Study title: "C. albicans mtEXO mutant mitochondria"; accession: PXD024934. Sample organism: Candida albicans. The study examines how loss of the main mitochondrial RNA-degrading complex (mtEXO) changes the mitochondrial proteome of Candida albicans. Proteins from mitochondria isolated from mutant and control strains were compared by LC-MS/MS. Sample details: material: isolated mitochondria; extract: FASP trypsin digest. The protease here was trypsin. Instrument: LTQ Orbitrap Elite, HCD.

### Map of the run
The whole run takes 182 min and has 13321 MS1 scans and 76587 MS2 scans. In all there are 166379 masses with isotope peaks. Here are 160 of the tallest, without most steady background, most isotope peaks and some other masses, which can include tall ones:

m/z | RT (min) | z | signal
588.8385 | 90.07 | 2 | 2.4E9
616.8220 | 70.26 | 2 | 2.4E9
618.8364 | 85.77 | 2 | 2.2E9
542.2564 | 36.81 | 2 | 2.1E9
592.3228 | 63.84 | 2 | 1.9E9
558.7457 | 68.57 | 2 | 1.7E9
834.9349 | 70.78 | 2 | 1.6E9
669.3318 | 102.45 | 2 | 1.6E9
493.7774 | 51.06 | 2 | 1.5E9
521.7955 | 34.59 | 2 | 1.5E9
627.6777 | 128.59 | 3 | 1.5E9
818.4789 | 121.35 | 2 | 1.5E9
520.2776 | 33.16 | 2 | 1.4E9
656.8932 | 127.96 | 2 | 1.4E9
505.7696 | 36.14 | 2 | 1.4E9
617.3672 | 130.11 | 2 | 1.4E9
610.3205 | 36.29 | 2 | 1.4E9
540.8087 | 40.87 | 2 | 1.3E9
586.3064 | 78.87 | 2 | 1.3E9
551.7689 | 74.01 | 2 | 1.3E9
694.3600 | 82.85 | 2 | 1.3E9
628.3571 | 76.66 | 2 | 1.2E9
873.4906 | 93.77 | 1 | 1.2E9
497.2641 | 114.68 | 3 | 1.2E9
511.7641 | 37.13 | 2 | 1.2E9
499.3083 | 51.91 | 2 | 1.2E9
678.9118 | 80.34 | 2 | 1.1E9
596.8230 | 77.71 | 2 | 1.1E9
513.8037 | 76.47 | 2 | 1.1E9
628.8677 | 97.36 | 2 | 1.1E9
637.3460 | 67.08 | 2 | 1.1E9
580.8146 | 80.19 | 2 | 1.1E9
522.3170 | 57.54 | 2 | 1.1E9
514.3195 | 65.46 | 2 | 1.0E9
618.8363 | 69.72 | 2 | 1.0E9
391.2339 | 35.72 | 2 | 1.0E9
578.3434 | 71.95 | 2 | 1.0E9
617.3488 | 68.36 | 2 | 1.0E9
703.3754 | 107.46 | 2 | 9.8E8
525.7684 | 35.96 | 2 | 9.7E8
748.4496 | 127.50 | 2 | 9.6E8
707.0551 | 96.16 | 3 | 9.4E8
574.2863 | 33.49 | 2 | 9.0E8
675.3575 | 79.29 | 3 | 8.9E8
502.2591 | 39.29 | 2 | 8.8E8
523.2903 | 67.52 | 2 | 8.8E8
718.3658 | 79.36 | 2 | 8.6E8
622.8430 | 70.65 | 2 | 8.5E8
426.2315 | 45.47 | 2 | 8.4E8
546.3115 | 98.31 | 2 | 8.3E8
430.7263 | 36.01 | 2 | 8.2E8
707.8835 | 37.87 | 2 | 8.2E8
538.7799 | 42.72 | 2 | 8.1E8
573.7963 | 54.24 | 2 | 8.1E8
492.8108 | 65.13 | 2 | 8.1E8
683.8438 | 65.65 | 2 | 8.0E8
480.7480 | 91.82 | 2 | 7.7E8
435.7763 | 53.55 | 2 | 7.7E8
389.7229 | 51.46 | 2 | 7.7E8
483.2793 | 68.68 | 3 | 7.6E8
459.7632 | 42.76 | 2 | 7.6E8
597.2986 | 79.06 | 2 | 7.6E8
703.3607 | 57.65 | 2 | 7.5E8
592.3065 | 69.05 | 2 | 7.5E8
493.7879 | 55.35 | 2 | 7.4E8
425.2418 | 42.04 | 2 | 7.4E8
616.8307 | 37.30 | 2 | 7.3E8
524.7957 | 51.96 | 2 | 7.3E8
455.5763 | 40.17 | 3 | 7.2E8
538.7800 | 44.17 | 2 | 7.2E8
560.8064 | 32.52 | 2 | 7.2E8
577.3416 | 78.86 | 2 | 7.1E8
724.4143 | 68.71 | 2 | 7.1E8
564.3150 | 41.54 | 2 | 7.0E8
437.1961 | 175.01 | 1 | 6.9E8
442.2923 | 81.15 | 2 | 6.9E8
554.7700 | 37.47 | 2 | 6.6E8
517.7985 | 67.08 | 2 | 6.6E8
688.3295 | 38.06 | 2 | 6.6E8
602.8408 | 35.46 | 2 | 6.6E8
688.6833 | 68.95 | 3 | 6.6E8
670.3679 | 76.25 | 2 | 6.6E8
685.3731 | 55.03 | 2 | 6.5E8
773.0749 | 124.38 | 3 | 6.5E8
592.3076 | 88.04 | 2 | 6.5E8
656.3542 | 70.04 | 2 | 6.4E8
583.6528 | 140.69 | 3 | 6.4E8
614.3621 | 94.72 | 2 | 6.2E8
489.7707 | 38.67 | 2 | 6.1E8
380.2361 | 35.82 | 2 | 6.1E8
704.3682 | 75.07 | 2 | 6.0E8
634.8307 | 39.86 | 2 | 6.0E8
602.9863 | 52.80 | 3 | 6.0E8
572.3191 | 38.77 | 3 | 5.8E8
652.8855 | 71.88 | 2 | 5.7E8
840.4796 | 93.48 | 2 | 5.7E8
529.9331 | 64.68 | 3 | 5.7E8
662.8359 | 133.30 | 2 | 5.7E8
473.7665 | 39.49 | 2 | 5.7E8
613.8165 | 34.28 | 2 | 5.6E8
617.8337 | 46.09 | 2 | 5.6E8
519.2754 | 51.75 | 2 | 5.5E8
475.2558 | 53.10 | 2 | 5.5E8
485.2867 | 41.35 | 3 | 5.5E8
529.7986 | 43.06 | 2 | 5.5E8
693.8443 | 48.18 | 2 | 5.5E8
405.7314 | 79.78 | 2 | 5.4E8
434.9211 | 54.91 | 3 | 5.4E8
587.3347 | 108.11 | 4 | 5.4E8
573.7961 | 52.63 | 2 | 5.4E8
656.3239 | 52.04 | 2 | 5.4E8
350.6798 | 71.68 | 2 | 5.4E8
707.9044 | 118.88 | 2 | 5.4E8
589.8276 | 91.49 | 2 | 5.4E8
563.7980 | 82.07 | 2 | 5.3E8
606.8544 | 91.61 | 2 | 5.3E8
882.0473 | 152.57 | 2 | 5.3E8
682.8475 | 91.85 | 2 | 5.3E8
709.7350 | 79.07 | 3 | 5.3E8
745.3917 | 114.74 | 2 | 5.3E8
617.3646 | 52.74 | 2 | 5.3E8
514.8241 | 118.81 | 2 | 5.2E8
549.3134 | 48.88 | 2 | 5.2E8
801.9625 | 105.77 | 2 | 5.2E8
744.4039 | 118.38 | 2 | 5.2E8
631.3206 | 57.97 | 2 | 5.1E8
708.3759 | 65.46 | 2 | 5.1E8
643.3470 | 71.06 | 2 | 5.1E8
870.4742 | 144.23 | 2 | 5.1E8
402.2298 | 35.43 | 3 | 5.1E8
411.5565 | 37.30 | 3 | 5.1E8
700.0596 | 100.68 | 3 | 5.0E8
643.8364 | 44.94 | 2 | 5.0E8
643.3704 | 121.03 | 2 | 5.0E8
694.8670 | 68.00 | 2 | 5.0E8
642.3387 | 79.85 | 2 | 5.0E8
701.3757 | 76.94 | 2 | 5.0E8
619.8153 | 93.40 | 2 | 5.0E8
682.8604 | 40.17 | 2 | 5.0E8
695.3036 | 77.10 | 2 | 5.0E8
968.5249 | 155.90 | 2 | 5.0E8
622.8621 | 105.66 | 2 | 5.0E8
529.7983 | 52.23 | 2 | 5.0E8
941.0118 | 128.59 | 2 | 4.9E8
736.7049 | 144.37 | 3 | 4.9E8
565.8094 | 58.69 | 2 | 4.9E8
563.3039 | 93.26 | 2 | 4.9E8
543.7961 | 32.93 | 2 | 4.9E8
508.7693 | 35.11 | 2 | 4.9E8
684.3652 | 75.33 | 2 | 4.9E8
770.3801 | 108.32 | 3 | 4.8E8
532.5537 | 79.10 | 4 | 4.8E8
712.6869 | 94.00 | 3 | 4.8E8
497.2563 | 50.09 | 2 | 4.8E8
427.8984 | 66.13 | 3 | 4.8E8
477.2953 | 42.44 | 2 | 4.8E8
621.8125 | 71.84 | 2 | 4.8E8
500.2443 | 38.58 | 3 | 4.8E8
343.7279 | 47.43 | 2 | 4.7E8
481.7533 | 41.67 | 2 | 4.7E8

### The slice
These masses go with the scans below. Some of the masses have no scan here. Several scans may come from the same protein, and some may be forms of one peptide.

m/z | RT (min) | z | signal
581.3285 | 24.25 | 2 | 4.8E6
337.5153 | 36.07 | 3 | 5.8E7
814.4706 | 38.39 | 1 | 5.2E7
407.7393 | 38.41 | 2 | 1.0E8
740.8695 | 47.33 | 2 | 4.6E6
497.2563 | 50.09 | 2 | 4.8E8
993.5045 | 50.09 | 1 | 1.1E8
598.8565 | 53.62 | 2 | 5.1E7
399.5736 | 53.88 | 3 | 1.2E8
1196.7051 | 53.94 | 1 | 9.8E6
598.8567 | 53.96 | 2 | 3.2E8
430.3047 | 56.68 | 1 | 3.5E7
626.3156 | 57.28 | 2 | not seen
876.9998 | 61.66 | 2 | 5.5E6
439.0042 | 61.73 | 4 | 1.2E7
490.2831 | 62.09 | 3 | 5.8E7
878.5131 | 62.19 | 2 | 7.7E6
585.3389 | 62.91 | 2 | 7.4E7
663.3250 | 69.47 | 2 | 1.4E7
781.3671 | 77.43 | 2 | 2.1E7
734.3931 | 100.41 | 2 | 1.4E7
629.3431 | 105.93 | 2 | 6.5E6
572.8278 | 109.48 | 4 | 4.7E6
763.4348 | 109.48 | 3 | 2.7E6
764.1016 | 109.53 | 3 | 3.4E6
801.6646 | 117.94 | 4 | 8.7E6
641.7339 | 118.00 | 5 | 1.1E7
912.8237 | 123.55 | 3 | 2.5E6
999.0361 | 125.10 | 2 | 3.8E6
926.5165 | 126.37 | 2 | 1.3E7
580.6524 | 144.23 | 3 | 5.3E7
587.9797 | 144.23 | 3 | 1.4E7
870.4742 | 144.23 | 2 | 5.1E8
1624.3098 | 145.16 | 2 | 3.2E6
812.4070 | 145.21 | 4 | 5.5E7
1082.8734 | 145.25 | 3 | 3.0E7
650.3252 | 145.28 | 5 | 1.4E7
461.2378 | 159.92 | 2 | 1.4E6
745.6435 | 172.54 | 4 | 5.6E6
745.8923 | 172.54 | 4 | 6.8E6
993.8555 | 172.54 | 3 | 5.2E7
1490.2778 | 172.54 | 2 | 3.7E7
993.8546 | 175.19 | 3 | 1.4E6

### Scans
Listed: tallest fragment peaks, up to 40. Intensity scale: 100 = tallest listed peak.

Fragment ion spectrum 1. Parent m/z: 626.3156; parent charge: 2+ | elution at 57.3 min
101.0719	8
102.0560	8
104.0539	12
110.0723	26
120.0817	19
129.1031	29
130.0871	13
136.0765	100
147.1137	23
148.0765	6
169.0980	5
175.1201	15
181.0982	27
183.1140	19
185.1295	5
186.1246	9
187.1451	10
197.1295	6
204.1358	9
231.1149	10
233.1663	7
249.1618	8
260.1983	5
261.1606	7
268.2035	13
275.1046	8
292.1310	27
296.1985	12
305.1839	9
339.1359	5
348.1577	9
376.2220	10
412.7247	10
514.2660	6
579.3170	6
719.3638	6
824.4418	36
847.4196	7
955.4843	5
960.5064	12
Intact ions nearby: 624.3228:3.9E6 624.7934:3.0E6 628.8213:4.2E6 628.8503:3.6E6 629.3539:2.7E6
Labelled peaks: y1 147.1137 | y2 204.1358 | y3 305.1839 | y4 376.2220 | y7 719.3638 | y8 847.4196 | y9 960.5064 | b2 292.1310 | y1-H2O 129.1031 | y1-NH3 130.0871 | y2-H2O 186.1246 | b2-NH3 275.1046 | imm Q 101.0719 | imm Y 136.0765
Best hit: YQIQDDIATGK
Certainty: 0.99

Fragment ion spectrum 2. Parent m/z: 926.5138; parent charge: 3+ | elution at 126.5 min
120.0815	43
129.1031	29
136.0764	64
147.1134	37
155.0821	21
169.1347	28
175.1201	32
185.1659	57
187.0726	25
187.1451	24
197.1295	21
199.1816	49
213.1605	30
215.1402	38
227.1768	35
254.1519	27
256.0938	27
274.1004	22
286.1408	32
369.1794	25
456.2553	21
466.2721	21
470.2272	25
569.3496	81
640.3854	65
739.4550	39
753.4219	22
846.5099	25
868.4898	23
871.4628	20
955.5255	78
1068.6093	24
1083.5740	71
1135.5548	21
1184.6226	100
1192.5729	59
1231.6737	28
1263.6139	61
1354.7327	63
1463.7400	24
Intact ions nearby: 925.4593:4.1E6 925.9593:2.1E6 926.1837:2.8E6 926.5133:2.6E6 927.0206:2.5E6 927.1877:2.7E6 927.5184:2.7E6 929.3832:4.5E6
Labelled peaks: y1 175.1201 | y5 569.3496 | y6 640.3854 | y7 739.4550 | y8 868.4898 | y9 955.5255 | y10 1068.6093 | y11 1231.6737 | b2 227.1768 | a2 199.1816 | int GPV 254.1519 | imm Y 136.0764
Best hit: IIEGLAVGHTTSIGPVYLSEVAPSPIR via the M+1 peak
Certainty: 0.90

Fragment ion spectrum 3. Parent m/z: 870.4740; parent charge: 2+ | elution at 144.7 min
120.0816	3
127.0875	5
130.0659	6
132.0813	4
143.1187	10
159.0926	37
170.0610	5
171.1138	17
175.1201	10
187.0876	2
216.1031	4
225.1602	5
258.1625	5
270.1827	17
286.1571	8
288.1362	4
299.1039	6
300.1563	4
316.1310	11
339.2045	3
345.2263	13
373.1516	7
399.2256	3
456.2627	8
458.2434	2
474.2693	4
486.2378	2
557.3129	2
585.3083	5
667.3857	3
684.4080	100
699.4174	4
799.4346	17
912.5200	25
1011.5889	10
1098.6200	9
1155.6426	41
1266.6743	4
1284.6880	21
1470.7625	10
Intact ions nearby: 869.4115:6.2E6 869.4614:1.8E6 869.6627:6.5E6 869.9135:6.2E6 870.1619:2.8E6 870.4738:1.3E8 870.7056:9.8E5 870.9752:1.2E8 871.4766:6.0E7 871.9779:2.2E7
Labelled peaks: y1 175.1201 | y3 345.2263 | y4 474.2693 | y6 684.4080 | y7 799.4346 | y8 912.5200 | y9 1011.5889 | y10 1098.6200 | y11 1155.6426 | y12 1284.6880 | y13 1470.7625 | b2 171.1138 | b3 270.1827 | b4 456.2627 | b5 585.3083 | b12 1266.6743 | y6-NH3 667.3857 | a2 143.1187 | a5 557.3129 | int VW-CO 258.1625 | int VW 286.1571 | int WE-CO 288.1362 | int IEG 300.1563 | int WE 316.1310 | int WEG 373.1516 | imm W 159.0926
Best hit: GLVWEGSVLDPIEGIR
Certainty: 0.99

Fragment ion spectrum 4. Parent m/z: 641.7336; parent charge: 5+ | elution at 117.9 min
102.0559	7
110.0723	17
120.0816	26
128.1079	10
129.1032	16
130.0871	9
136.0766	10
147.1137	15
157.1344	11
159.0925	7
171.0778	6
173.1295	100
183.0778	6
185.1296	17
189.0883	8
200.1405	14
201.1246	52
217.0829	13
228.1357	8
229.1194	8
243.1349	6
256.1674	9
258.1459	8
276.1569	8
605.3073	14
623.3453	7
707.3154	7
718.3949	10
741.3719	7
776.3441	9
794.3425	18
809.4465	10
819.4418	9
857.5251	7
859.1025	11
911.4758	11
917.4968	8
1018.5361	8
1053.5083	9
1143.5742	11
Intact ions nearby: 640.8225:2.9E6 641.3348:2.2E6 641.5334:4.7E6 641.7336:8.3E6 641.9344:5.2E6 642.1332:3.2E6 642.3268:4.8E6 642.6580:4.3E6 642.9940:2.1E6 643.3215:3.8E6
Labelled peaks: y1 147.1137 | y2 276.1569 | y9 1143.5742 | b2 201.1246 | y1-H2O 129.1032 | y1-NH3 130.0871 | y2-H2O 258.1459 | a2 173.1295 | int LA-CO 157.1344 | int LA 185.1296 | int TD-CO 189.0883 | int TD 217.0829 | int DL 229.1194 | int EI 243.1349 | int LAA 256.1674 | imm E 102.0559 | imm H 110.0723 | imm F 120.0816 | imm W 159.0925
Best hit: SLVTDLAAANHFTPDHLQKPENWEIVEK via the M+2 peak
Certainty: 0.55
Alternative assignments: another sequence or form - 0.45

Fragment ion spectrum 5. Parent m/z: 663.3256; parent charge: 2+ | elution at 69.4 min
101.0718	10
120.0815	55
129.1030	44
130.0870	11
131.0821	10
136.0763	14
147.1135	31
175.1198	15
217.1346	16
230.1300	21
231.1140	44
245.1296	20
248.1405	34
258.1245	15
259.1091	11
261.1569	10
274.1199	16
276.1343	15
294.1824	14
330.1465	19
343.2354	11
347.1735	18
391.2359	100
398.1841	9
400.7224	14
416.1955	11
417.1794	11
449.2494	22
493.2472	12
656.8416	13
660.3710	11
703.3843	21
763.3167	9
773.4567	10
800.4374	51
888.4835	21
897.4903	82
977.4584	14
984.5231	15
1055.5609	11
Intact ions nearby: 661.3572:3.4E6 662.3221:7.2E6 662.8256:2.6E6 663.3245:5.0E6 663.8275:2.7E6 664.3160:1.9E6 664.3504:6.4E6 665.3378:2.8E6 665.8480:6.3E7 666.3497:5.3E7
Labelled peaks: y1 147.1135 | y3 343.2354 | y1-H2O 129.1030 | y1-NH3 130.0870 | imm Q 101.0718 | imm F 120.0815 | imm Y 136.0763
Best hit: DSFDVQQYPVK
Certainty: 0.60
Alternative assignments: another sequence or form - 0.40

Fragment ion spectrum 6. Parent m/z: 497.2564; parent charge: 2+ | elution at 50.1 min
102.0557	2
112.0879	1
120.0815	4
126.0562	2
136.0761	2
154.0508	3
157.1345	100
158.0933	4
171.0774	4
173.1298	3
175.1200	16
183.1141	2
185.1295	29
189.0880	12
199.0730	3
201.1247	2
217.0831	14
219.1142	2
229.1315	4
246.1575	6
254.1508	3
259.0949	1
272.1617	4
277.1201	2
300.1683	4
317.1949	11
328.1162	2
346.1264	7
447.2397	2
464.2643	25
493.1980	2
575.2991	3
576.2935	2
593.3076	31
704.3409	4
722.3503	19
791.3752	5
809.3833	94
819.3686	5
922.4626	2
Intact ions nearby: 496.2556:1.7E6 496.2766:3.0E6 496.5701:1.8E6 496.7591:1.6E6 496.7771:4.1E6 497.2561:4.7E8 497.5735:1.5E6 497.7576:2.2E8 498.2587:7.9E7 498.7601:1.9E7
Labelled peaks: y1 175.1200 | y2 246.1575 | y3 317.1949 | y4 464.2643 | y5 593.3076 | y6 722.3503 | y7 809.3833 | y8 922.4626 | b2 185.1295 | b3 272.1617 | y1-NH3 158.0933 | y2-NH3 229.1315 | y3-NH3 300.1683 | y4-NH3 447.2397 | y5-H2O 575.2991 | y6-H2O 704.3409 | y7-H2O 791.3752 | b3-H2O 254.1508 | a2 157.1345 | int LS-CO 173.1298 | int LS-H2O 183.1141 | int SE-CO 189.0880 | int SE-H2O 199.0730 | int LS 201.1247 | int SE 217.0831 | int FA 219.1142 | int EE 259.0949 | int EF 277.1201 | int SEE-H2O 328.1162 | int SEE 346.1264 | int SEEF 493.1980 | imm E 102.0557 | imm R-NH3 112.0879 | imm F 120.0815
Best hit: ALSEEFAAR
Certainty: 0.99

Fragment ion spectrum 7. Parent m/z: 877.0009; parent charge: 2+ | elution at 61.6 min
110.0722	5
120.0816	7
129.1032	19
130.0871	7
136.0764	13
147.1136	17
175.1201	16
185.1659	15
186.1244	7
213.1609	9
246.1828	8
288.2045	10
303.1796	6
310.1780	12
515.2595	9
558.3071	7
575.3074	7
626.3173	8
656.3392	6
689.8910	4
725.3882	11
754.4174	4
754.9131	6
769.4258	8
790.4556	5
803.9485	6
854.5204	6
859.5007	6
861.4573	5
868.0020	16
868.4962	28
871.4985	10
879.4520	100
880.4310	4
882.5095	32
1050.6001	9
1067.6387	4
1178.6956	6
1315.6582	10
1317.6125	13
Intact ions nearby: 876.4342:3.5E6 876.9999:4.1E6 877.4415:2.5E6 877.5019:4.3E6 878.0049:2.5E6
Labelled peaks: y1 147.1136 | y2 246.1828 | y5 575.3074 | y8 871.4985 | b5 656.3392 | b6 769.4258 | b7 882.5095 | b9 1050.6001 | b10 1178.6956 | b12++ 689.8910 | b13++ 754.4174 | b14++ 803.9485 | y1-H2O 129.1032 | y1-NH3 130.0871 | a7 854.5204 | prec-H2O++ 868.0020 | prec-NH3++ 868.4962 | int PAKAEE 626.3173 | b13++ M+1 754.9131
Best hit: QRLEEILPAKAEEVK
Certainty: 0.99

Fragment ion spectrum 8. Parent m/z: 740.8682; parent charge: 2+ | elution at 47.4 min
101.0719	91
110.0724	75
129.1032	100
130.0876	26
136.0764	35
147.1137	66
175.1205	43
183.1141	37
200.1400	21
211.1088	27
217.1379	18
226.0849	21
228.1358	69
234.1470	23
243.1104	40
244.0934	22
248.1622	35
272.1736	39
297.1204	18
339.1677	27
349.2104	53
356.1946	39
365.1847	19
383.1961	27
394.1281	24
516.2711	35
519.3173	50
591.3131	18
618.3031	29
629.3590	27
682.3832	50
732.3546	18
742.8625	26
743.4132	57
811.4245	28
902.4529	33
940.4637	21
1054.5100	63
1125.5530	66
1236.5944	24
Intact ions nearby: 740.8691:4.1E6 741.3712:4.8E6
Labelled peaks: y1 147.1137 | y2 248.1622 | y3 349.2104 | y5 519.3173 | y6 682.3832 | y7 811.4245 | y8 940.4637 | y9 1054.5100 | y10 1125.5530 | b2 228.1358 | b3 356.1946 | y1-H2O 129.1032 | y1-NH3 130.0876 | y11-H2O++ 618.3031 | b2-NH3 211.1088 | b3-NH3 339.1677 | a2 200.1400 | prec-NH3++ 732.3546 | int NE-H2O 226.0849 | int NQ 243.1104 | int NE 244.0934 | imm Q 101.0719 | imm Y 136.0764
Best hit: LNQANEEYGLTTK
Certainty: 0.99

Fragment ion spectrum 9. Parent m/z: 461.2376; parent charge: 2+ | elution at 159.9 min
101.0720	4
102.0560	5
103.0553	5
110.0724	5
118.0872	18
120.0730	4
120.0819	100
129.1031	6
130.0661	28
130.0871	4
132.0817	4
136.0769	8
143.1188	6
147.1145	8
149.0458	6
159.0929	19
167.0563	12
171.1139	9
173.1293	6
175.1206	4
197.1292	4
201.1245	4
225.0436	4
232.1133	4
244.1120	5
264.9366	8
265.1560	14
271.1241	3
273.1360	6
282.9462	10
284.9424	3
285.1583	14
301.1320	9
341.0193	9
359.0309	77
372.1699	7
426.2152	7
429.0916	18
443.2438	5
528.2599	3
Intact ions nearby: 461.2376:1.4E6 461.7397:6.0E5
Labelled peaks: y1 118.0872 | y2 265.1560 | b2 171.1139 | b3 285.1583 | a2 143.1188 | int ANW 372.1699 | imm F 120.0819 | imm W 159.0929
Best hit: VANWWFV
Certainty: 0.40
Alternative assignments: another sequence or form - 0.60

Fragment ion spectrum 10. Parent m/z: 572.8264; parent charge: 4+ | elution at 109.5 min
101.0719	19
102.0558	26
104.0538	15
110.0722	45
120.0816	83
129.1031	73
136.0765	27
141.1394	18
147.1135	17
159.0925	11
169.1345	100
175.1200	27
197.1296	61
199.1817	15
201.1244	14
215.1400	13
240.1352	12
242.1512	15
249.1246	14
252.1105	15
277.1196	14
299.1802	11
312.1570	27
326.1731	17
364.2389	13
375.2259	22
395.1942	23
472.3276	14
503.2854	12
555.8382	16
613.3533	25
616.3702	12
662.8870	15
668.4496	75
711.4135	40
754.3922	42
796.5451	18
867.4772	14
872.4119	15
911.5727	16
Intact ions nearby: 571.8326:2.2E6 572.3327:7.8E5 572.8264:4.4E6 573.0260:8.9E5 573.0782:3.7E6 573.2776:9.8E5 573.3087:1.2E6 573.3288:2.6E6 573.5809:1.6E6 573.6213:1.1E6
Labelled peaks: y1 175.1200 | y4 472.3276 | y6 668.4496 | y7 796.5451 | y8 911.5727 | y10++ 555.8382 | y11++ 613.3533 | y12++ 662.8870 | y13++ 711.4135 | b3 364.2389 | b6 754.3922 | b7 867.4772 | a2 199.1817 | int PV-CO 169.1345 | int PV 197.1296 | int FE-CO 249.1246 | int HN 252.1105 | int FE 277.1196 | int PVD 312.1570 | imm Q 101.0719 | imm E 102.0558 | imm H 110.0722 | imm F 120.0816
Best hit: LLHNFELPVDAQDKPVALLR
Certainty: 0.99

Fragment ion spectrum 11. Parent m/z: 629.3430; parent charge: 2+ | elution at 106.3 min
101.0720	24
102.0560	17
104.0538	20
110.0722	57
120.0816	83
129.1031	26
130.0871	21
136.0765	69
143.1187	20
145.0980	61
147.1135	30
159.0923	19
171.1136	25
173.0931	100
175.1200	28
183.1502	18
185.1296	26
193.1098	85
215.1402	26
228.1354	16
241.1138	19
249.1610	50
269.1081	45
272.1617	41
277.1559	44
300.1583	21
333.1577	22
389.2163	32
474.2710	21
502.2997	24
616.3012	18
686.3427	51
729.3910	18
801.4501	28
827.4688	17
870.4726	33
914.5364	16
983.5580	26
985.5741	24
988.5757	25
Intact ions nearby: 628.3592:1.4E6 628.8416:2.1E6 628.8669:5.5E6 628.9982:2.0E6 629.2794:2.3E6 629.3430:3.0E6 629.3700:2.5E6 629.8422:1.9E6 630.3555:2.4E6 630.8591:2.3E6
Labelled peaks: y1 147.1135 | y8 988.5757 | b2 269.1081 | y1-H2O 129.1031 | y1-NH3 130.0871 | a2 241.1138 | int PIFEE 616.3012 | imm E 102.0560 | imm M 104.0538 | imm H 110.0722 | imm F 120.0816
Best hit: HMPIFEELIK via the M+1 peak
Certainty: 0.30
Alternative assignments: another sequence or form - 0.70

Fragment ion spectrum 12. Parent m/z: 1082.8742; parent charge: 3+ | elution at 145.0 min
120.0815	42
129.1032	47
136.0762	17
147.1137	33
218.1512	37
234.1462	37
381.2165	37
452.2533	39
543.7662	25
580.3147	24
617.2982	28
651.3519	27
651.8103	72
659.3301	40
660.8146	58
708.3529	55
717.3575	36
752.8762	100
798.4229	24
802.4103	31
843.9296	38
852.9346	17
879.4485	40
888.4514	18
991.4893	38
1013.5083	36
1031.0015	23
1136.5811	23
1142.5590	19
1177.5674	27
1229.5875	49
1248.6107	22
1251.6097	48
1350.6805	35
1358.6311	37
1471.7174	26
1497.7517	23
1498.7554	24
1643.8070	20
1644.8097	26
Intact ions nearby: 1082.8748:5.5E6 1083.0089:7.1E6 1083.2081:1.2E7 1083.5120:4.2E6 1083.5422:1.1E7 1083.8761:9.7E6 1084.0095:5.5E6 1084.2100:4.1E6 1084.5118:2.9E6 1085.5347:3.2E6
Labelled peaks: y1 147.1137 | y2 218.1512 | y3 381.2165 | y4 452.2533 | y5 580.3147 | y6 651.3519 | y7 798.4229 | y9 1013.5083 | y10 1142.5590 | y11 1229.5875 | y12 1358.6311 | y13 1471.7174 | y15 1643.8070 | b6 659.3301 | b10++ 543.7662 | b11++ 617.2982 | b12++ 660.8146 | b13++ 717.3575 | b14++ 752.8762 | b15++ 802.4103 | b16++ 852.9346 | b17++ 888.4514 | y1-H2O 129.1032 | b12-H2O++ 651.8103 | b13-H2O++ 708.3529 | b16-H2O++ 843.9296 | b17-H2O++ 879.4485 | imm F 120.0815 | imm Y 136.0762 | y15 M+1 1644.8097
Best hit: SPSHLHPMAQFSIAVTALESESQFAQAYAK
Certainty: 0.99

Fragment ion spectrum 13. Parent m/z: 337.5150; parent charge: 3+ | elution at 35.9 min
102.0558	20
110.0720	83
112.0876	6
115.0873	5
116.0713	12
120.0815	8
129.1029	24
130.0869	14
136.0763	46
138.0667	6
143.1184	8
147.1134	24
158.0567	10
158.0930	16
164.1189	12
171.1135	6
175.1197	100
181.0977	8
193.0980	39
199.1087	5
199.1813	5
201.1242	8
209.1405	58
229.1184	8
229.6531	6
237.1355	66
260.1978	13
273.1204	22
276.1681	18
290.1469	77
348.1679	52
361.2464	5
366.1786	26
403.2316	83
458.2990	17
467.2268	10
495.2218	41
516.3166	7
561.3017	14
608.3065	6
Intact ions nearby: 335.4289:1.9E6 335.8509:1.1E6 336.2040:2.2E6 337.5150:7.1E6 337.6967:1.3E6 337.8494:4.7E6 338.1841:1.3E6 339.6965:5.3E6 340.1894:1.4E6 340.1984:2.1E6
Labelled peaks: y1 175.1197 | y2 290.1469 | y3 403.2316 | y4 516.3166 | b2 237.1355 | b3 366.1786 | b4 495.2218 | b5 608.3065 | y1-NH3 158.0930 | y2-NH3 273.1204 | b3-H2O 348.1679 | a2 209.1405 | a4 467.2268 | int VE-CO 201.1242 | int VE 229.1184 | imm E 102.0558 | imm H 110.0720 | imm R-NH3 112.0876
Best hit: HVEELIDR
Certainty: 0.99

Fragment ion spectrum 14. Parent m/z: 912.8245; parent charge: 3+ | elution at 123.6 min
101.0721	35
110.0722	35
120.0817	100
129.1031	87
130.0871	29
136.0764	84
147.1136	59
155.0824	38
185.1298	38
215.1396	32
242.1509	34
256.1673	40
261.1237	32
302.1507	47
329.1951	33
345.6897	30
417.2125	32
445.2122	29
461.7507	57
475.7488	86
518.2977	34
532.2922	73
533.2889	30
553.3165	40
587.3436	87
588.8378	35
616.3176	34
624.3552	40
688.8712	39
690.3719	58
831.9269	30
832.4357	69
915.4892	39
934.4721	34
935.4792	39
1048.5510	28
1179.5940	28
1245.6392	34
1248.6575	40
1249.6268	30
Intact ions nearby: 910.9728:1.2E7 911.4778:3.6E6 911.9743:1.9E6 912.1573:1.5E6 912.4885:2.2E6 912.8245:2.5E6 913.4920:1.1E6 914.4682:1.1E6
Labelled peaks: y1 147.1136 | y11 1245.6392 | b5 553.3165 | b6 690.3719 | b6++ 345.6897 | b8++ 475.7488 | b9++ 532.2922 | b10++ 588.8378 | b11++ 624.3552 | b12++ 688.8712 | y1-H2O 129.1031 | y1-NH3 130.0871 | imm Q 101.0721 | imm H 110.0722 | imm Y 136.0764
Best hit: RLPADHPYIIAEISDINEQVIAEK via the M+2 peak
Certainty: 0.90

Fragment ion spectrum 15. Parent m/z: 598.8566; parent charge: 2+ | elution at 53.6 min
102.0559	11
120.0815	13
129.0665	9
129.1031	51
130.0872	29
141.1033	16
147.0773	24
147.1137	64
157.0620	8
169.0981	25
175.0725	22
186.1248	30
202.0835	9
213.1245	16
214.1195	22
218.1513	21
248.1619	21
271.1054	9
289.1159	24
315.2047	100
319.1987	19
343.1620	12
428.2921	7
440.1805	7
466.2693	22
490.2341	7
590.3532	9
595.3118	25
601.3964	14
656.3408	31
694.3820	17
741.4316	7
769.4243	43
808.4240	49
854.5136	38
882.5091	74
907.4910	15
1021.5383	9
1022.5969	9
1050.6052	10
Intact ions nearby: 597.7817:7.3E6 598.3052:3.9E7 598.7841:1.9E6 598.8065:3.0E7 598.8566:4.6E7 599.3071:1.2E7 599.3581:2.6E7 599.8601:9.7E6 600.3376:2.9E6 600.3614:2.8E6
Against scan 7, the neutral mass is about 556.29 Da lighter. Recurring here: that scan's b5, b6, b7, b9 and y1. Shifted by that mass: scan 7's y8 to 315.2047 (y3 here).
Labelled peaks: y1 147.1137 | y2 218.1513 | y3 315.2047 | y4 428.2921 | b5 656.3408 | b6 769.4243 | b7 882.5091 | b9 1050.6052 | y1-H2O 129.1031 | y1-NH3 130.0872 | a6 741.4316 | a7 854.5136 | int PA-CO 141.1033 | int PA 169.0981 | imm E 102.0559
Best hit: QRLEEILPAK
Certainty: 0.99
Further peaks fit a co-eluting peptide: SSNVNVEFATK, 2+, precursor 598.30. Ions: b2 175.0725 | y2 248.1619 | b3 289.1159 | y3 319.1987 | y4 466.2693 | y5 595.3118 | y6 694.3820 | y7 808.4240 | y8 907.4910 | y9 1021.5383

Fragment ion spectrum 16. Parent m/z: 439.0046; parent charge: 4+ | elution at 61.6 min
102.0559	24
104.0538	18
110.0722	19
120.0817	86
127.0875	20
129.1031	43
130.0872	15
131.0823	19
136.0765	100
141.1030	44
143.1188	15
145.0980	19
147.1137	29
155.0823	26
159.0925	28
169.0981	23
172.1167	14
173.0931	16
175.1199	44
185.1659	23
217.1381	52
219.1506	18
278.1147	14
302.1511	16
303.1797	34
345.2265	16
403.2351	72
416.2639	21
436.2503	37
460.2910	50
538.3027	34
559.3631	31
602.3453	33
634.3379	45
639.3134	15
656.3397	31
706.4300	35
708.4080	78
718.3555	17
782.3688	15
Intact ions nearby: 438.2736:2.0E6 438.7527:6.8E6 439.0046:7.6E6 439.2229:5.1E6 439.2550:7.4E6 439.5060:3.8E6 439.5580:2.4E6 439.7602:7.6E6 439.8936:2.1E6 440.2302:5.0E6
Labelled peaks: y1 147.1137 | y8++ 436.2503 | b5 656.3397 | y1-H2O 129.1031 | y1-NH3 130.0872 | b5-NH3 639.3134 | imm E 102.0559
Best hit: QRLEEILPAKAEEVK
Certainty: 0.60
Alternative assignments: another sequence or form - 0.40

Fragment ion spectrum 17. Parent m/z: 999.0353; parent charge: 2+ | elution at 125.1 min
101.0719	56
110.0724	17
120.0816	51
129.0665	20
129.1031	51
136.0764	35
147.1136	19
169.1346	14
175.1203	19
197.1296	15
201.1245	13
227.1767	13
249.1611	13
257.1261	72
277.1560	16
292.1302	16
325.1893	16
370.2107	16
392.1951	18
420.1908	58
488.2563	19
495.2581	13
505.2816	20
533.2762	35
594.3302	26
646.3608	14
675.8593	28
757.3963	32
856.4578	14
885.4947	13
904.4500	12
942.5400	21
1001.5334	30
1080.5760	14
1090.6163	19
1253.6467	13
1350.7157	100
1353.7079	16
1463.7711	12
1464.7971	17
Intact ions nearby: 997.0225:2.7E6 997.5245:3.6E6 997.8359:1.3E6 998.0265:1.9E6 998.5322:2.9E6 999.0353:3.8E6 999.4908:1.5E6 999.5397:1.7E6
Labelled peaks: y1 147.1136 | y6 594.3302 | y7 757.3963 | y8 856.4578 | y12 1253.6467 | y13 1350.7157 | y13++ 675.8593 | b2 129.0665 | b3 257.1261 | b4 420.1908 | b5 533.2762 | b6 646.3608 | y1-H2O 129.1031 | a2 101.0719 | a4 392.1951 | a5 505.2816 | int IL 227.1767 | int YI-CO 249.1611 | int YI 277.1560 | int QY 292.1302 | int PPNSV 495.2581 | imm F 120.0816 | imm Y 136.0764
Best hit: GAQYILPPNSVVYFGSVGK via the M+1 peak
Certainty: 0.99

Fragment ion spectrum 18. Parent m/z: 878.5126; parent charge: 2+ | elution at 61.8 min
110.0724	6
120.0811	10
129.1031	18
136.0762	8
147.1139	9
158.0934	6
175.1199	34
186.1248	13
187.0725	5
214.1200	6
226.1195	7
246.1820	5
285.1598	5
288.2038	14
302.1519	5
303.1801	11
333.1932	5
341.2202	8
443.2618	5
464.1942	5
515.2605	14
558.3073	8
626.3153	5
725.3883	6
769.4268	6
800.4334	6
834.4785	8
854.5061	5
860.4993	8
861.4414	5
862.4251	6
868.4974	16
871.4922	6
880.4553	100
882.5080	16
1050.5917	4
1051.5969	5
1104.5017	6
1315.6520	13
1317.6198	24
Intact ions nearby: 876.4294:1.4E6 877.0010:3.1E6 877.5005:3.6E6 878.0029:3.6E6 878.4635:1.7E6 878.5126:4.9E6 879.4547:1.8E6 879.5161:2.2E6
Labelled peaks: y1 147.1139 | y2 246.1820 | y8 871.4922 | b6 769.4268 | b7 882.5080 | b9 1050.5917 | y1-H2O 129.1031 | prec-NH3++ 868.4974 | b9 M+1 1051.5969
Best hit: QRLEEILPAKAEEVK via the M+3 peak
Certainty: 0.80
Alternative assignments: another sequence or form - 0.20

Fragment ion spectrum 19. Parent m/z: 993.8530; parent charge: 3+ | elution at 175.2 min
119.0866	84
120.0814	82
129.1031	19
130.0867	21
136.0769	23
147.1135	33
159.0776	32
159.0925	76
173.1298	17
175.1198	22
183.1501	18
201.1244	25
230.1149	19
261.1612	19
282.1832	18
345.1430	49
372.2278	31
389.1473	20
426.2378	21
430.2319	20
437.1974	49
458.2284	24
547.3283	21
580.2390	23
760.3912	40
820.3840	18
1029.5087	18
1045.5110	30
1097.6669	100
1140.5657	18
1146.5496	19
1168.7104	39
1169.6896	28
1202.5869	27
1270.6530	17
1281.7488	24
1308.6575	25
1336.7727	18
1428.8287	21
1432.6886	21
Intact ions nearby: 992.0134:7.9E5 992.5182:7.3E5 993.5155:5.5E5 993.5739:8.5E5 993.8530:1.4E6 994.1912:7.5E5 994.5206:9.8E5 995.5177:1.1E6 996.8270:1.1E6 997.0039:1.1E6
Labelled peaks: y1 147.1135 | y7 760.3912 | y8++ 430.2319 | y10 1045.5110 | y11 1146.5496 | b13 1308.6575 | y1-H2O 129.1031 | y1-NH3 130.0867 | imm F 120.0814 | imm W 159.0925
Best hit: APGGEEPLPEALFWLLLTGEVPTDAQTK
Certainty: 0.60
Alternative assignments: another sequence or form - 0.40
Further peaks fit a co-eluting peptide: SAADIVFLAPGLSAIIDALK, 2+, precursor 993.08. Ions: b2 159.0776 | b3 230.1149 | b4 345.1430 | b5 458.2284 | y11 1097.6669

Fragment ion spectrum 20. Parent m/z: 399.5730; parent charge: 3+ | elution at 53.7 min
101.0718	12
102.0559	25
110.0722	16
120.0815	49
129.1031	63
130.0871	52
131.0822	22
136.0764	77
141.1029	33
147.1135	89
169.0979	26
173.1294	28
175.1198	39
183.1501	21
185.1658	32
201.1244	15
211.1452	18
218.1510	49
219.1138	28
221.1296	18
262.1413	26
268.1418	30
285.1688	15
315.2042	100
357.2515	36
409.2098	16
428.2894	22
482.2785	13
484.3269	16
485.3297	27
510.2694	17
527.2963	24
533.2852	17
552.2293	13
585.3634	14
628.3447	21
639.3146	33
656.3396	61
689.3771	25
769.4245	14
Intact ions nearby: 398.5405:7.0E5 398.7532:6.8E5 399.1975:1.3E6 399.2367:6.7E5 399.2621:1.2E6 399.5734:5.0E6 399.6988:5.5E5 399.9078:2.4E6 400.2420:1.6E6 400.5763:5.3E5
The same neutral mass as scan 15, at another charge and at about the same time. Shared peaks include scan 15's b5, b6, y1, y2, y3 and y4.
Labelled peaks: y1 147.1135 | y2 218.1510 | y3 315.2042 | y4 428.2894 | b2 285.1688 | b4 527.2963 | b5 656.3396 | b6 769.4245 | y1-H2O 129.1031 | y1-NH3 130.0871 | y2-NH3 201.1244 | b2-NH3 268.1418 | b4-NH3 510.2694 | b5-NH3 639.3146 | a1 101.0718 | a5 628.3447 | int PA-CO 141.1029 | int PA 169.0979 | int LP-CO 183.1501 | int LP 211.1452 | imm E 102.0559
Best hit: QRLEEILPAK
Certainty: 0.99

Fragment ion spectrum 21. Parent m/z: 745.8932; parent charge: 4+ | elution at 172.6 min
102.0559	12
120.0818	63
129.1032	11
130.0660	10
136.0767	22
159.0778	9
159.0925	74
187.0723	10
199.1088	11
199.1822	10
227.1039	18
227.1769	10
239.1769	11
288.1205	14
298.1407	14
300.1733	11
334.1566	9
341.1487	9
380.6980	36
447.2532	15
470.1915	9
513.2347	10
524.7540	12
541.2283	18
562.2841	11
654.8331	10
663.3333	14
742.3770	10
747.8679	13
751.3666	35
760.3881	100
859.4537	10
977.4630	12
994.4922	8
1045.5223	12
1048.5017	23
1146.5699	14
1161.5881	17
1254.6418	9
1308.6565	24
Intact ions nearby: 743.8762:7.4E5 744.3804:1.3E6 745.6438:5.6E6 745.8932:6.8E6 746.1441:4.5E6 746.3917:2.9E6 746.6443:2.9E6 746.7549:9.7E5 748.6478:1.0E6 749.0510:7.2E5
Labelled peaks: y5 562.2841 | y6 663.3333 | y7 760.3881 | y7++ 380.6980 | y8 859.4537 | y10 1045.5223 | y11 1146.5699 | b6 541.2283 | b8 751.3666 | b10 977.4630 | b11 1048.5017 | b12 1161.5881 | b13 1308.6565 | y1-H2O 129.1032 | y7-H2O 742.3770 | a6 513.2347 | int TG 159.0778 | int GE 187.0723 | int PT 199.1088 | int LL-CO 199.1822 | int EP 227.1039 | int LL 227.1769 | int TGE 288.1205 | int PEA 298.1407 | int WL 300.1733 | int FW 334.1566 | int PGGE 341.1487 | int PGGEE 470.1915 | imm E 102.0559 | imm F 120.0818 | imm W 159.0925
Best hit: APGGEEPLPEALFWLLLTGEVPTDAQTK via the M+1 peak
Certainty: 0.90

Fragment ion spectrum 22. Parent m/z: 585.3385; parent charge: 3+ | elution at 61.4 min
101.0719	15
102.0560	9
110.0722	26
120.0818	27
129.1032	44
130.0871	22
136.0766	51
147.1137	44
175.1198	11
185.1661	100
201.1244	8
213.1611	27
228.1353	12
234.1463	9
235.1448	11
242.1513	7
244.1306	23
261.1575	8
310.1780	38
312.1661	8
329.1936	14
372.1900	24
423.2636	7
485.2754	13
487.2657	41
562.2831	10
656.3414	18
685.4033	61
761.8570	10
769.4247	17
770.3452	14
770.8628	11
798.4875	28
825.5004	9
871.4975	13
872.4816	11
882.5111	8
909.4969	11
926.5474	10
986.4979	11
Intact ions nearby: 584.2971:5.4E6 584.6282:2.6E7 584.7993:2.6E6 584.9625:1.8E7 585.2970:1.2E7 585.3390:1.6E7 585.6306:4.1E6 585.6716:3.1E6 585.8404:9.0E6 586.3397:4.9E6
Labelled peaks: y1 147.1137 | y8 871.4975 | b5 656.3414 | b6 769.4247 | b7 882.5111 | y1-H2O 129.1032 | y1-NH3 130.0871 | a1 101.0719 | imm E 102.0560
Best hit: QRLEEILPAKAEEVK via the M+1 peak
Certainty: 0.85
Alternative assignments: another sequence or form - 0.15

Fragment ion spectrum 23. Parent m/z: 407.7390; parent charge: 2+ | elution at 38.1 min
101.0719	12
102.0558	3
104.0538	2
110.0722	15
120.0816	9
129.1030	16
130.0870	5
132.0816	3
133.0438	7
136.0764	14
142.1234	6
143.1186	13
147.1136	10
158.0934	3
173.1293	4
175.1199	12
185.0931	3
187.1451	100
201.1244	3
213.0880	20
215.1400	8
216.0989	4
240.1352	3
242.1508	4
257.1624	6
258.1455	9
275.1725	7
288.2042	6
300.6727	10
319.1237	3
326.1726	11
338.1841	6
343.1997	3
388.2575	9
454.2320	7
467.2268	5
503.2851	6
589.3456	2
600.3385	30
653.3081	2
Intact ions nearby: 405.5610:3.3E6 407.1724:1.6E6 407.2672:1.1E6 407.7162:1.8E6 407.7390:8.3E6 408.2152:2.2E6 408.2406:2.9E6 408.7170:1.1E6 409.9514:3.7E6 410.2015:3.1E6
Labelled peaks: y1 147.1136 | y2 275.1725 | y3 388.2575 | y4 503.2851 | y5 600.3385 | y5++ 300.6727 | b2 215.1400 | y1-H2O 129.1030 | y1-NH3 130.0870 | y2-H2O 257.1624 | y2-NH3 258.1455 | a2 187.1451 | int PD-CO 185.0931 | int PD 213.0880 | int IQ 242.1508 | int IPD 326.1726 | int PDIQ 454.2320 | imm Q 101.0719
Best hit: TIPDIQK
Certainty: 0.90

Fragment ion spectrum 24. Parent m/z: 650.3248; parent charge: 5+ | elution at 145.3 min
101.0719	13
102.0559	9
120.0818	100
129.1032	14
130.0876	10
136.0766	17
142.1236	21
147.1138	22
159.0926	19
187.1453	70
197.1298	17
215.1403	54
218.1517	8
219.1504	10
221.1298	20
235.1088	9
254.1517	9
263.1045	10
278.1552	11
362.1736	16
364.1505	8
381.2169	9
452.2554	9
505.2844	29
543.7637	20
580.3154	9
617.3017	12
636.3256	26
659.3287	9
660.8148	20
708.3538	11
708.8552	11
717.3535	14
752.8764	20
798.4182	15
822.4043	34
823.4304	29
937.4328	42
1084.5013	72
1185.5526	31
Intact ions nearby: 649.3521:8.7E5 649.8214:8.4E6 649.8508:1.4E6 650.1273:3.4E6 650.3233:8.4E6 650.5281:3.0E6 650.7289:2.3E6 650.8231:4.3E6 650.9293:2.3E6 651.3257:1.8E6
Labelled peaks: y1 147.1138 | y2 218.1517 | y3 381.2169 | y4 452.2554 | y5 580.3154 | y7 798.4182 | y15++ 822.4043 | b6 659.3287 | b10++ 543.7637 | b11++ 617.3017 | b12++ 660.8148 | b13++ 717.3535 | b14++ 752.8764 | y1-H2O 129.1032 | y1-NH3 130.0876 | b13-H2O++ 708.3538 | imm Q 101.0719 | imm E 102.0559 | imm F 120.0818 | imm Y 136.0766 | b13-H2O++ M+1 708.8552
Best hit: SPSHLHPMAQFSIAVTALESESQFAQAYAK via the M+1 peak
Certainty: 0.85
Alternative assignments: SPSHLHPMAQFSIAVTALESESQ[Deamidated]FAQAYAK - 0.05
A deamidated peptide is hard to tell from a heavier isotope of the unmodified one.

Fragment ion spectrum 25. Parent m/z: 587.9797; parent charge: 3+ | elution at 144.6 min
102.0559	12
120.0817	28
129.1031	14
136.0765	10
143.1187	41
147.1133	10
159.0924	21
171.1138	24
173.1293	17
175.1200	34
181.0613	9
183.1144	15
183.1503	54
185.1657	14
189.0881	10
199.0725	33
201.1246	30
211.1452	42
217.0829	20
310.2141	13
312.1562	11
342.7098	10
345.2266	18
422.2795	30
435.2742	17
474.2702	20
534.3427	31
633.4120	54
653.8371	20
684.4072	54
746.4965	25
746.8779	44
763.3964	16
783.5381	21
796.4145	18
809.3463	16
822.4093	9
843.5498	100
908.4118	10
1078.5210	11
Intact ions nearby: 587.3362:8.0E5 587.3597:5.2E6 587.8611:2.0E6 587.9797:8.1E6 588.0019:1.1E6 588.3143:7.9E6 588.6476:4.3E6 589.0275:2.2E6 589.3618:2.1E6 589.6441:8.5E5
Labelled peaks: y1 175.1200 | y3 345.2266 | y4 474.2702 | y6 684.4072 | y6++ 342.7098 | y12++ 653.8371 | y13++ 746.8779 | y14++ 796.4145 | b2 171.1138 | b10 1078.5210 | a2 143.1187 | imm E 102.0559 | imm W 159.0924
Best hit: GLVWEGSVLDPIEGIR with a sodium ion in place of a proton (+21.982 Da) (unlocalised)
Certainty: 0.40
Alternative assignments: another sequence or form - 0.60

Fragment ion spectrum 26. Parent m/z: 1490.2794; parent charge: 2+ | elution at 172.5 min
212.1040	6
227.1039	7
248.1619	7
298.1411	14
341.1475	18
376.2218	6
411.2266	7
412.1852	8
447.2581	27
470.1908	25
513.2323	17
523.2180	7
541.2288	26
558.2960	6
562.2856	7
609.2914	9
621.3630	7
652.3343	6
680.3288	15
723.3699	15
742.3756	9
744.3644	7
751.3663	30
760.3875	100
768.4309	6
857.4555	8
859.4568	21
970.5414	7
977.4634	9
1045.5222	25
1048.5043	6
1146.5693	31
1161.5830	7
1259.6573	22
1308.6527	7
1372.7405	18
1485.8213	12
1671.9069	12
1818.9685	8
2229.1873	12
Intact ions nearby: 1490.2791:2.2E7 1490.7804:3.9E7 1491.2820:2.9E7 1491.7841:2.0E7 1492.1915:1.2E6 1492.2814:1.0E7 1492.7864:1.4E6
Labelled peaks: y2 248.1619 | y3 376.2218 | y4 447.2581 | y5 562.2856 | y7 760.3875 | y8 859.4568 | y10 1045.5222 | y11 1146.5693 | y12 1259.6573 | y13 1372.7405 | y14 1485.8213 | y15 1671.9069 | y16 1818.9685 | y20 2229.1873 | b5 412.1852 | b6 541.2288 | b8 751.3663 | b10 977.4634 | b11 1048.5043 | b12 1161.5830 | b13 1308.6527 | y7-H2O 742.3756 | b6-H2O 523.2180 | a6 513.2323 | a8 723.3699 | int PGG 212.1040 | int EP 227.1039 | int PEA 298.1411 | int PGGE 341.1475 | int LPEA 411.2266 | int PGGEE 470.1908 | int PEALF 558.2960 | int PLPEAL 621.3630
Best hit: APGGEEPLPEALFWLLLTGEVPTDAQTK
Certainty: 0.99

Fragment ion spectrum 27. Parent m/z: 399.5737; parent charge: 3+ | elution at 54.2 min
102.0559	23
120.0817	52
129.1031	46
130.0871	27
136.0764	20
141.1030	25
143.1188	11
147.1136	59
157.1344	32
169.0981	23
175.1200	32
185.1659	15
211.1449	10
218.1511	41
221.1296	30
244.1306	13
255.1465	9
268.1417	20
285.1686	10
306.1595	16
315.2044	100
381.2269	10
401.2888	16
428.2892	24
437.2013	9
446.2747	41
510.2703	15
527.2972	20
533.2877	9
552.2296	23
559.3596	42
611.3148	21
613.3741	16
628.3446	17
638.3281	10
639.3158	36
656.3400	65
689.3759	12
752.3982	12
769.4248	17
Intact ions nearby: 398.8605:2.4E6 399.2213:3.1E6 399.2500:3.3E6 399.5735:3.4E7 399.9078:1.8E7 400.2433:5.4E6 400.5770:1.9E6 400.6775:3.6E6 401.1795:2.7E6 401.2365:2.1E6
The same neutral mass as scan 15, at another charge. The peaks in common include that scan's b5, b6, y1, y2, y3 and y4.
Labelled peaks: y1 147.1136 | y2 218.1511 | y3 315.2044 | y4 428.2892 | b2 285.1686 | b4 527.2972 | b5 656.3400 | b6 769.4248 | y1-H2O 129.1031 | y1-NH3 130.0871 | b2-NH3 268.1417 | b3-NH3 381.2269 | b4-NH3 510.2703 | b4-H2O++ 255.1465 | b5-H2O 638.3281 | b5-NH3 639.3158 | b6-NH3 752.3982 | a5 628.3446 | int PA-CO 141.1030 | int PA 169.0981 | int LP 211.1449 | imm E 102.0559
Best hit: QRLEEILPAK
Certainty: 0.99

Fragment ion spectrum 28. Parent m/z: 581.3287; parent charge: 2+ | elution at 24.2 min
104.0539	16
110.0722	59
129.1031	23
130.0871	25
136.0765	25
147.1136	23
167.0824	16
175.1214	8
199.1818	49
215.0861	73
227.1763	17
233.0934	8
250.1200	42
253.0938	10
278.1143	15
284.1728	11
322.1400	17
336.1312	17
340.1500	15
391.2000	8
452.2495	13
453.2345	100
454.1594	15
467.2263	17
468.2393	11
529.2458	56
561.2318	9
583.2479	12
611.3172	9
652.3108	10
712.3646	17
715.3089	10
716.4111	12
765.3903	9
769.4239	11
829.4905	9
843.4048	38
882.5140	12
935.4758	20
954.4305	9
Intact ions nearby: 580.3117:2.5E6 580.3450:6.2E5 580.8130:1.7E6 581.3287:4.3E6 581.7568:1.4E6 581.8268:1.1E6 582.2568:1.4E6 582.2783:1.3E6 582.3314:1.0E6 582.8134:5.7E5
Labelled peaks: y1 147.1136 | y2 284.1728 | y8 935.4758 | y8++ 468.2393 | b2 227.1763 | b7 765.3903 | y1-H2O 129.1031 | y1-NH3 130.0871 | a2 199.1818 | imm H 110.0722
Best hit: LIADHSQIHK
Certainty: 0.90

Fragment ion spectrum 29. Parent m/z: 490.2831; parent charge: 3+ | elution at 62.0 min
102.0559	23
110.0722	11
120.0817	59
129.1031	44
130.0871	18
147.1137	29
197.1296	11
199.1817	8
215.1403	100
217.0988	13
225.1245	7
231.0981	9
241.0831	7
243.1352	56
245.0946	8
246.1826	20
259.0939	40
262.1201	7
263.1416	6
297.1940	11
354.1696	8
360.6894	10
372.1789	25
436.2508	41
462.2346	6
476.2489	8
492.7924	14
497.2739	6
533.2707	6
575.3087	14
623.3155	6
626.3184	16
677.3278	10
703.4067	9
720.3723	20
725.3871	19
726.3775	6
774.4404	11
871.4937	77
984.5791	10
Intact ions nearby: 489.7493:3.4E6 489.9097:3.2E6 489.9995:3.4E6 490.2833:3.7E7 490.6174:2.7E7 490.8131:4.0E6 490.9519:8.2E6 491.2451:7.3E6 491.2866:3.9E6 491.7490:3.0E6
Compared with scan 7, this peptide measures about 284.16 Da lighter. The peaks in common include scan 7's y1, y2, y5 and y8. Moved by the same mass: that scan's b5 to 372.1789 (b3 here).
Labelled peaks: y1 147.1137 | y2 246.1826 | y5 575.3087 | y6 703.4067 | y7 774.4404 | y8 871.4937 | y8++ 436.2508 | y9 984.5791 | y9++ 492.7924 | b2 243.1352 | b3 372.1789 | y1-H2O 129.1031 | y1-NH3 130.0871 | b2-H2O 225.1245 | b3-H2O 354.1696 | a2 215.1403 | int EE-CO 231.0981 | int EE-H2O 241.0831 | int EE 259.0939 | int PAK 297.1940 | int PAKAE 497.2739 | int PAKAEE 626.3184 | imm E 102.0559
Best hit: LEEILPAKAEEVK
Certainty: 0.99

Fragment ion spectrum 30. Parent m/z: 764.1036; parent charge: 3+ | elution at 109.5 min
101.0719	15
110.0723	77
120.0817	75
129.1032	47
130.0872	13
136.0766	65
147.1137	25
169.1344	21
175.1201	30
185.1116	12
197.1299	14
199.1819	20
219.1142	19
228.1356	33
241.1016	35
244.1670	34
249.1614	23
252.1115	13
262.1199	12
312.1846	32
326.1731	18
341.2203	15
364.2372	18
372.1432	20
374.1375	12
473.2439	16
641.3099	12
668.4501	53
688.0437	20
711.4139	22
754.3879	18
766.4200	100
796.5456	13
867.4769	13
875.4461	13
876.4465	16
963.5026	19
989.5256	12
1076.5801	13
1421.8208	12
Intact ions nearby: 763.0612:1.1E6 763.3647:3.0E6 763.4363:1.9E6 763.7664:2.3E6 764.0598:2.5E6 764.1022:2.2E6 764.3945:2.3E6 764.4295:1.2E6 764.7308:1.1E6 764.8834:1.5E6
Labelled peaks: y1 175.1201 | y6 668.4501 | y7 796.5456 | y13 1421.8208 | y13++ 711.4139 | y18+++ 688.0437 | b3 364.2372 | b6 754.3879 | b7 867.4769 | a2 199.1819 | imm Q 101.0719 | imm H 110.0723 | imm F 120.0817
Best hit: LLHNFELPVDAQDKPVALLR via the M+2 peak
Certainty: 0.90

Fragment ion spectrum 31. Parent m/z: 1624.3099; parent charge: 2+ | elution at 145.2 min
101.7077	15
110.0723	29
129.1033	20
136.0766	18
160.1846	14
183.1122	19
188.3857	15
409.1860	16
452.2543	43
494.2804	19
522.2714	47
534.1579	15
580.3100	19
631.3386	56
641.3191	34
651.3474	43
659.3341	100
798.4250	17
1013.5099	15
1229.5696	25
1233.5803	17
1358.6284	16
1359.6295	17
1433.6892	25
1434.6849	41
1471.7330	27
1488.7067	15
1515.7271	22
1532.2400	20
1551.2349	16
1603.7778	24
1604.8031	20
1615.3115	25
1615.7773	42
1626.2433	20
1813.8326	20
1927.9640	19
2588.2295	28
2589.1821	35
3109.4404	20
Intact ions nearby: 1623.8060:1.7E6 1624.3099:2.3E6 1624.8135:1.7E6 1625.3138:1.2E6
Against scan 12, the neutral mass is about 1.00 Da heavier. Recurring here: that scan's y4, y5, y6, y7, y9, y11, y12 and y13.
Labelled peaks: y4 452.2543 | y5 580.3100 | y6 651.3474 | y7 798.4250 | y9 1013.5099 | y11 1229.5696 | y12 1358.6284 | y13 1471.7330 | y27++ 1488.7067 | y28++ 1532.2400 | b4 409.1860 | b5 522.2714 | b6 659.3341 | b13 1434.6849 | b15 1604.8031 | b28++ 1515.7271 | b29++ 1551.2349 | y1-H2O 129.1033 | b6-H2O 641.3191 | a6 631.3386 | prec-H2O++ 1615.3115 | prec-NH3++ 1615.7773 | imm H 110.0723 | imm Y 136.0766 | y12 M+1 1359.6295
Best hit: SPSHLHPMAQ[Deamidated]FSIAVTALESESQFAQAYAK
Certainty: 0.75
Alternative assignments: SPSHLHPMAQFSIAVTALESESQFAQAYAK via the M+1 peak - 0.10
A deamidated peptide is hard to tell from a heavier isotope of the unmodified one.

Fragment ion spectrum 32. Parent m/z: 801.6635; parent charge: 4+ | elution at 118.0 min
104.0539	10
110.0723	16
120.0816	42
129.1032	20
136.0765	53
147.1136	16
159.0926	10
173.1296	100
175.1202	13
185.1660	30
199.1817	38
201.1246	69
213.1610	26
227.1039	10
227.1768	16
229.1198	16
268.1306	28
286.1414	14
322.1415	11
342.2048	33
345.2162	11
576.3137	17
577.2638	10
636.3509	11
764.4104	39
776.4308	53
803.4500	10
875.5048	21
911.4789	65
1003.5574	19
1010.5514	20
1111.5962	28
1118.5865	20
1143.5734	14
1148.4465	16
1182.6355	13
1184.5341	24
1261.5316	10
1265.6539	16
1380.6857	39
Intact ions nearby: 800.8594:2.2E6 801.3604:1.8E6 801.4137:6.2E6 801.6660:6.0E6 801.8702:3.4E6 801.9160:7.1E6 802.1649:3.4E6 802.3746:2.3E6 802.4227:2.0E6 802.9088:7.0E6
Labelled peaks: y1 147.1136 | y9 1143.5734 | b2 201.1246 | y1-H2O 129.1032 | a2 173.1296 | int EIV 342.2048 | imm H 110.0723 | imm F 120.0816 | imm W 159.0926
Best hit: SLVTDLAAANHFTPDHLQKPENWEIVEK via the M+1 peak
Certainty: 0.55
Alternative assignments: another sequence or form - 0.45

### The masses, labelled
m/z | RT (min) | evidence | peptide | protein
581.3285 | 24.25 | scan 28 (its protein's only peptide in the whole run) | LIADHSQIHK | HGT17 (rests on one peptide)
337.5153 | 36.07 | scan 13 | HVEELIDR | CIT1
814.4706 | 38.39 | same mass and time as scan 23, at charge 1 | TIPDIQK | CIT1
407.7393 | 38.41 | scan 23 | TIPDIQK | CIT1
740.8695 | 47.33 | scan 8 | LNQANEEYGLTTK | ADO1
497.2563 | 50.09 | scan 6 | ALSEEFAAR | CIT1
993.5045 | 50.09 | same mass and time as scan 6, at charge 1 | ALSEEFAAR | CIT1
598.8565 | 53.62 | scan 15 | QRLEEILPAK | CIT1
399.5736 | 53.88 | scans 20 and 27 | QRLEEILPAK | CIT1
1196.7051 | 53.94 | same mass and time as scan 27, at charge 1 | QRLEEILPAK | CIT1
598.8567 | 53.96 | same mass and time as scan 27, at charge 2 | QRLEEILPAK | CIT1
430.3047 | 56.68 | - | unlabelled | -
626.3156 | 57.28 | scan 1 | YQIQDDIATGK | ADO1
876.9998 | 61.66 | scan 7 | QRLEEILPAKAEEVK | CIT1
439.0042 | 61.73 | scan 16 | QRLEEILPAKAEEVK (uncertain) | CIT1, if the peptide is right
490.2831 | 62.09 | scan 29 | LEEILPAKAEEVK | CIT1
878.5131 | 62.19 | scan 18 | QRLEEILPAKAEEVK via the M+3 peak (uncertain) | CIT1, if the peptide is right
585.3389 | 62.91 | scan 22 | QRLEEILPAKAEEVK via the M+1 peak | CIT1
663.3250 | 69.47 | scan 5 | DSFDVQQYPVK (uncertain) | ADO1, if the peptide is right
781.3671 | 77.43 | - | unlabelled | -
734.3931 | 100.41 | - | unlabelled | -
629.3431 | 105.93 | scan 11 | HMPIFEELIK via the M+1 peak (only a guess) | ADO1, if the peptide is right
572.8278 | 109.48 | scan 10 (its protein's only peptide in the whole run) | LLHNFELPVDAQDKPVALLR | NSA1 (rests on one peptide)
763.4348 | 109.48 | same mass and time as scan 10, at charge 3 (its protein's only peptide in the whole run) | LLHNFELPVDAQDKPVALLR | NSA1 (rests on one peptide)
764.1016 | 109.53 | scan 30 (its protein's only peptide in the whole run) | LLHNFELPVDAQDKPVALLR via the M+2 peak | NSA1 (rests on one peptide)
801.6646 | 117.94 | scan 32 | SLVTDLAAANHFTPDHLQKPENWEIVEK via the M+1 peak (uncertain) | ADO1, if the peptide is right
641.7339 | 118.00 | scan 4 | SLVTDLAAANHFTPDHLQKPENWEIVEK via the M+2 peak (uncertain) | ADO1, if the peptide is right
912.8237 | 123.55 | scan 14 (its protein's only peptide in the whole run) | RLPADHPYIIAEISDINEQVIAEK via the M+2 peak | HGT17 (rests on one peptide)
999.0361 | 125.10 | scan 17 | GAQYILPPNSVVYFGSVGK via the M+1 peak | ADO1
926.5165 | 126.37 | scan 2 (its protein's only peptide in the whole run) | IIEGLAVGHTTSIGPVYLSEVAPSPIR via the M+1 peak | HGT17 (rests on one peptide)
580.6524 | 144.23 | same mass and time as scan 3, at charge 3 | GLVWEGSVLDPIEGIR | CIT1
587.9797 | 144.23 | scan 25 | GLVWEGSVLDPIEGIR and a sodium ion in place of a proton (+21.982 Da), position not fixed by the fragments (only a guess) | CIT1, if the peptide is right
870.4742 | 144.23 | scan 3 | GLVWEGSVLDPIEGIR | CIT1
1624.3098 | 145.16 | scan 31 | SPSHLHPMAQ[Deamidated]FSIAVTALESESQFAQAYAK (uncertain) | CIT1
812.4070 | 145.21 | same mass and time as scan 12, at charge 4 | SPSHLHPMAQFSIAVTALESESQFAQAYAK | CIT1
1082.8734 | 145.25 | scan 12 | SPSHLHPMAQFSIAVTALESESQFAQAYAK | CIT1
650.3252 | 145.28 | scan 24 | SPSHLHPMAQFSIAVTALESESQFAQAYAK via the M+1 peak | CIT1
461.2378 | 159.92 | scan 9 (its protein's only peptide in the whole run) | VANWWFV (only a guess) | Uncharacterized protein (A0A1D8PRT6), if the peptide is right (rests on one peptide)
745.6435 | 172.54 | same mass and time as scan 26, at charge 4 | APGGEEPLPEALFWLLLTGEVPTDAQTK | CIT1
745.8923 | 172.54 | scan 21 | APGGEEPLPEALFWLLLTGEVPTDAQTK via the M+1 peak | CIT1
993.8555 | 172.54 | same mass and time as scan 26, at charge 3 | APGGEEPLPEALFWLLLTGEVPTDAQTK | CIT1
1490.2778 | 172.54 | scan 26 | APGGEEPLPEALFWLLLTGEVPTDAQTK | CIT1
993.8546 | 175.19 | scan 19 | APGGEEPLPEALFWLLLTGEVPTDAQTK (uncertain) | CIT1, if the peptide is right

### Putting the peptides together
- Scans 1, 8 and 17: 3 peptides of Adenosine kinase (ADO1, A0A1D8PQ26). These scans cover residues 69-87 and 94-117 of its 347 residues. Scans 4, 5, 11 and 32 may belong here too.
- Scans 2, 14 and 28: 3 peptides of Hgt17p (HGT17, A0A1D8PL74). These scans cover residues 169-195, 284-307 and 555-564 of its 612 residues.
- Scans 3, 6, 7, 12, 13, 15, 20, 21, 22, 23, 24, 26, 27, 29 and 31: 9 peptides of Citrate synthase (CIT1, A0A1D8PSH3). These scans cover residues 34-48, 76-91, 96-102, 107-143 and 149-186 of its 467 residues. Scans 16, 18, 19 and 25 may belong here too.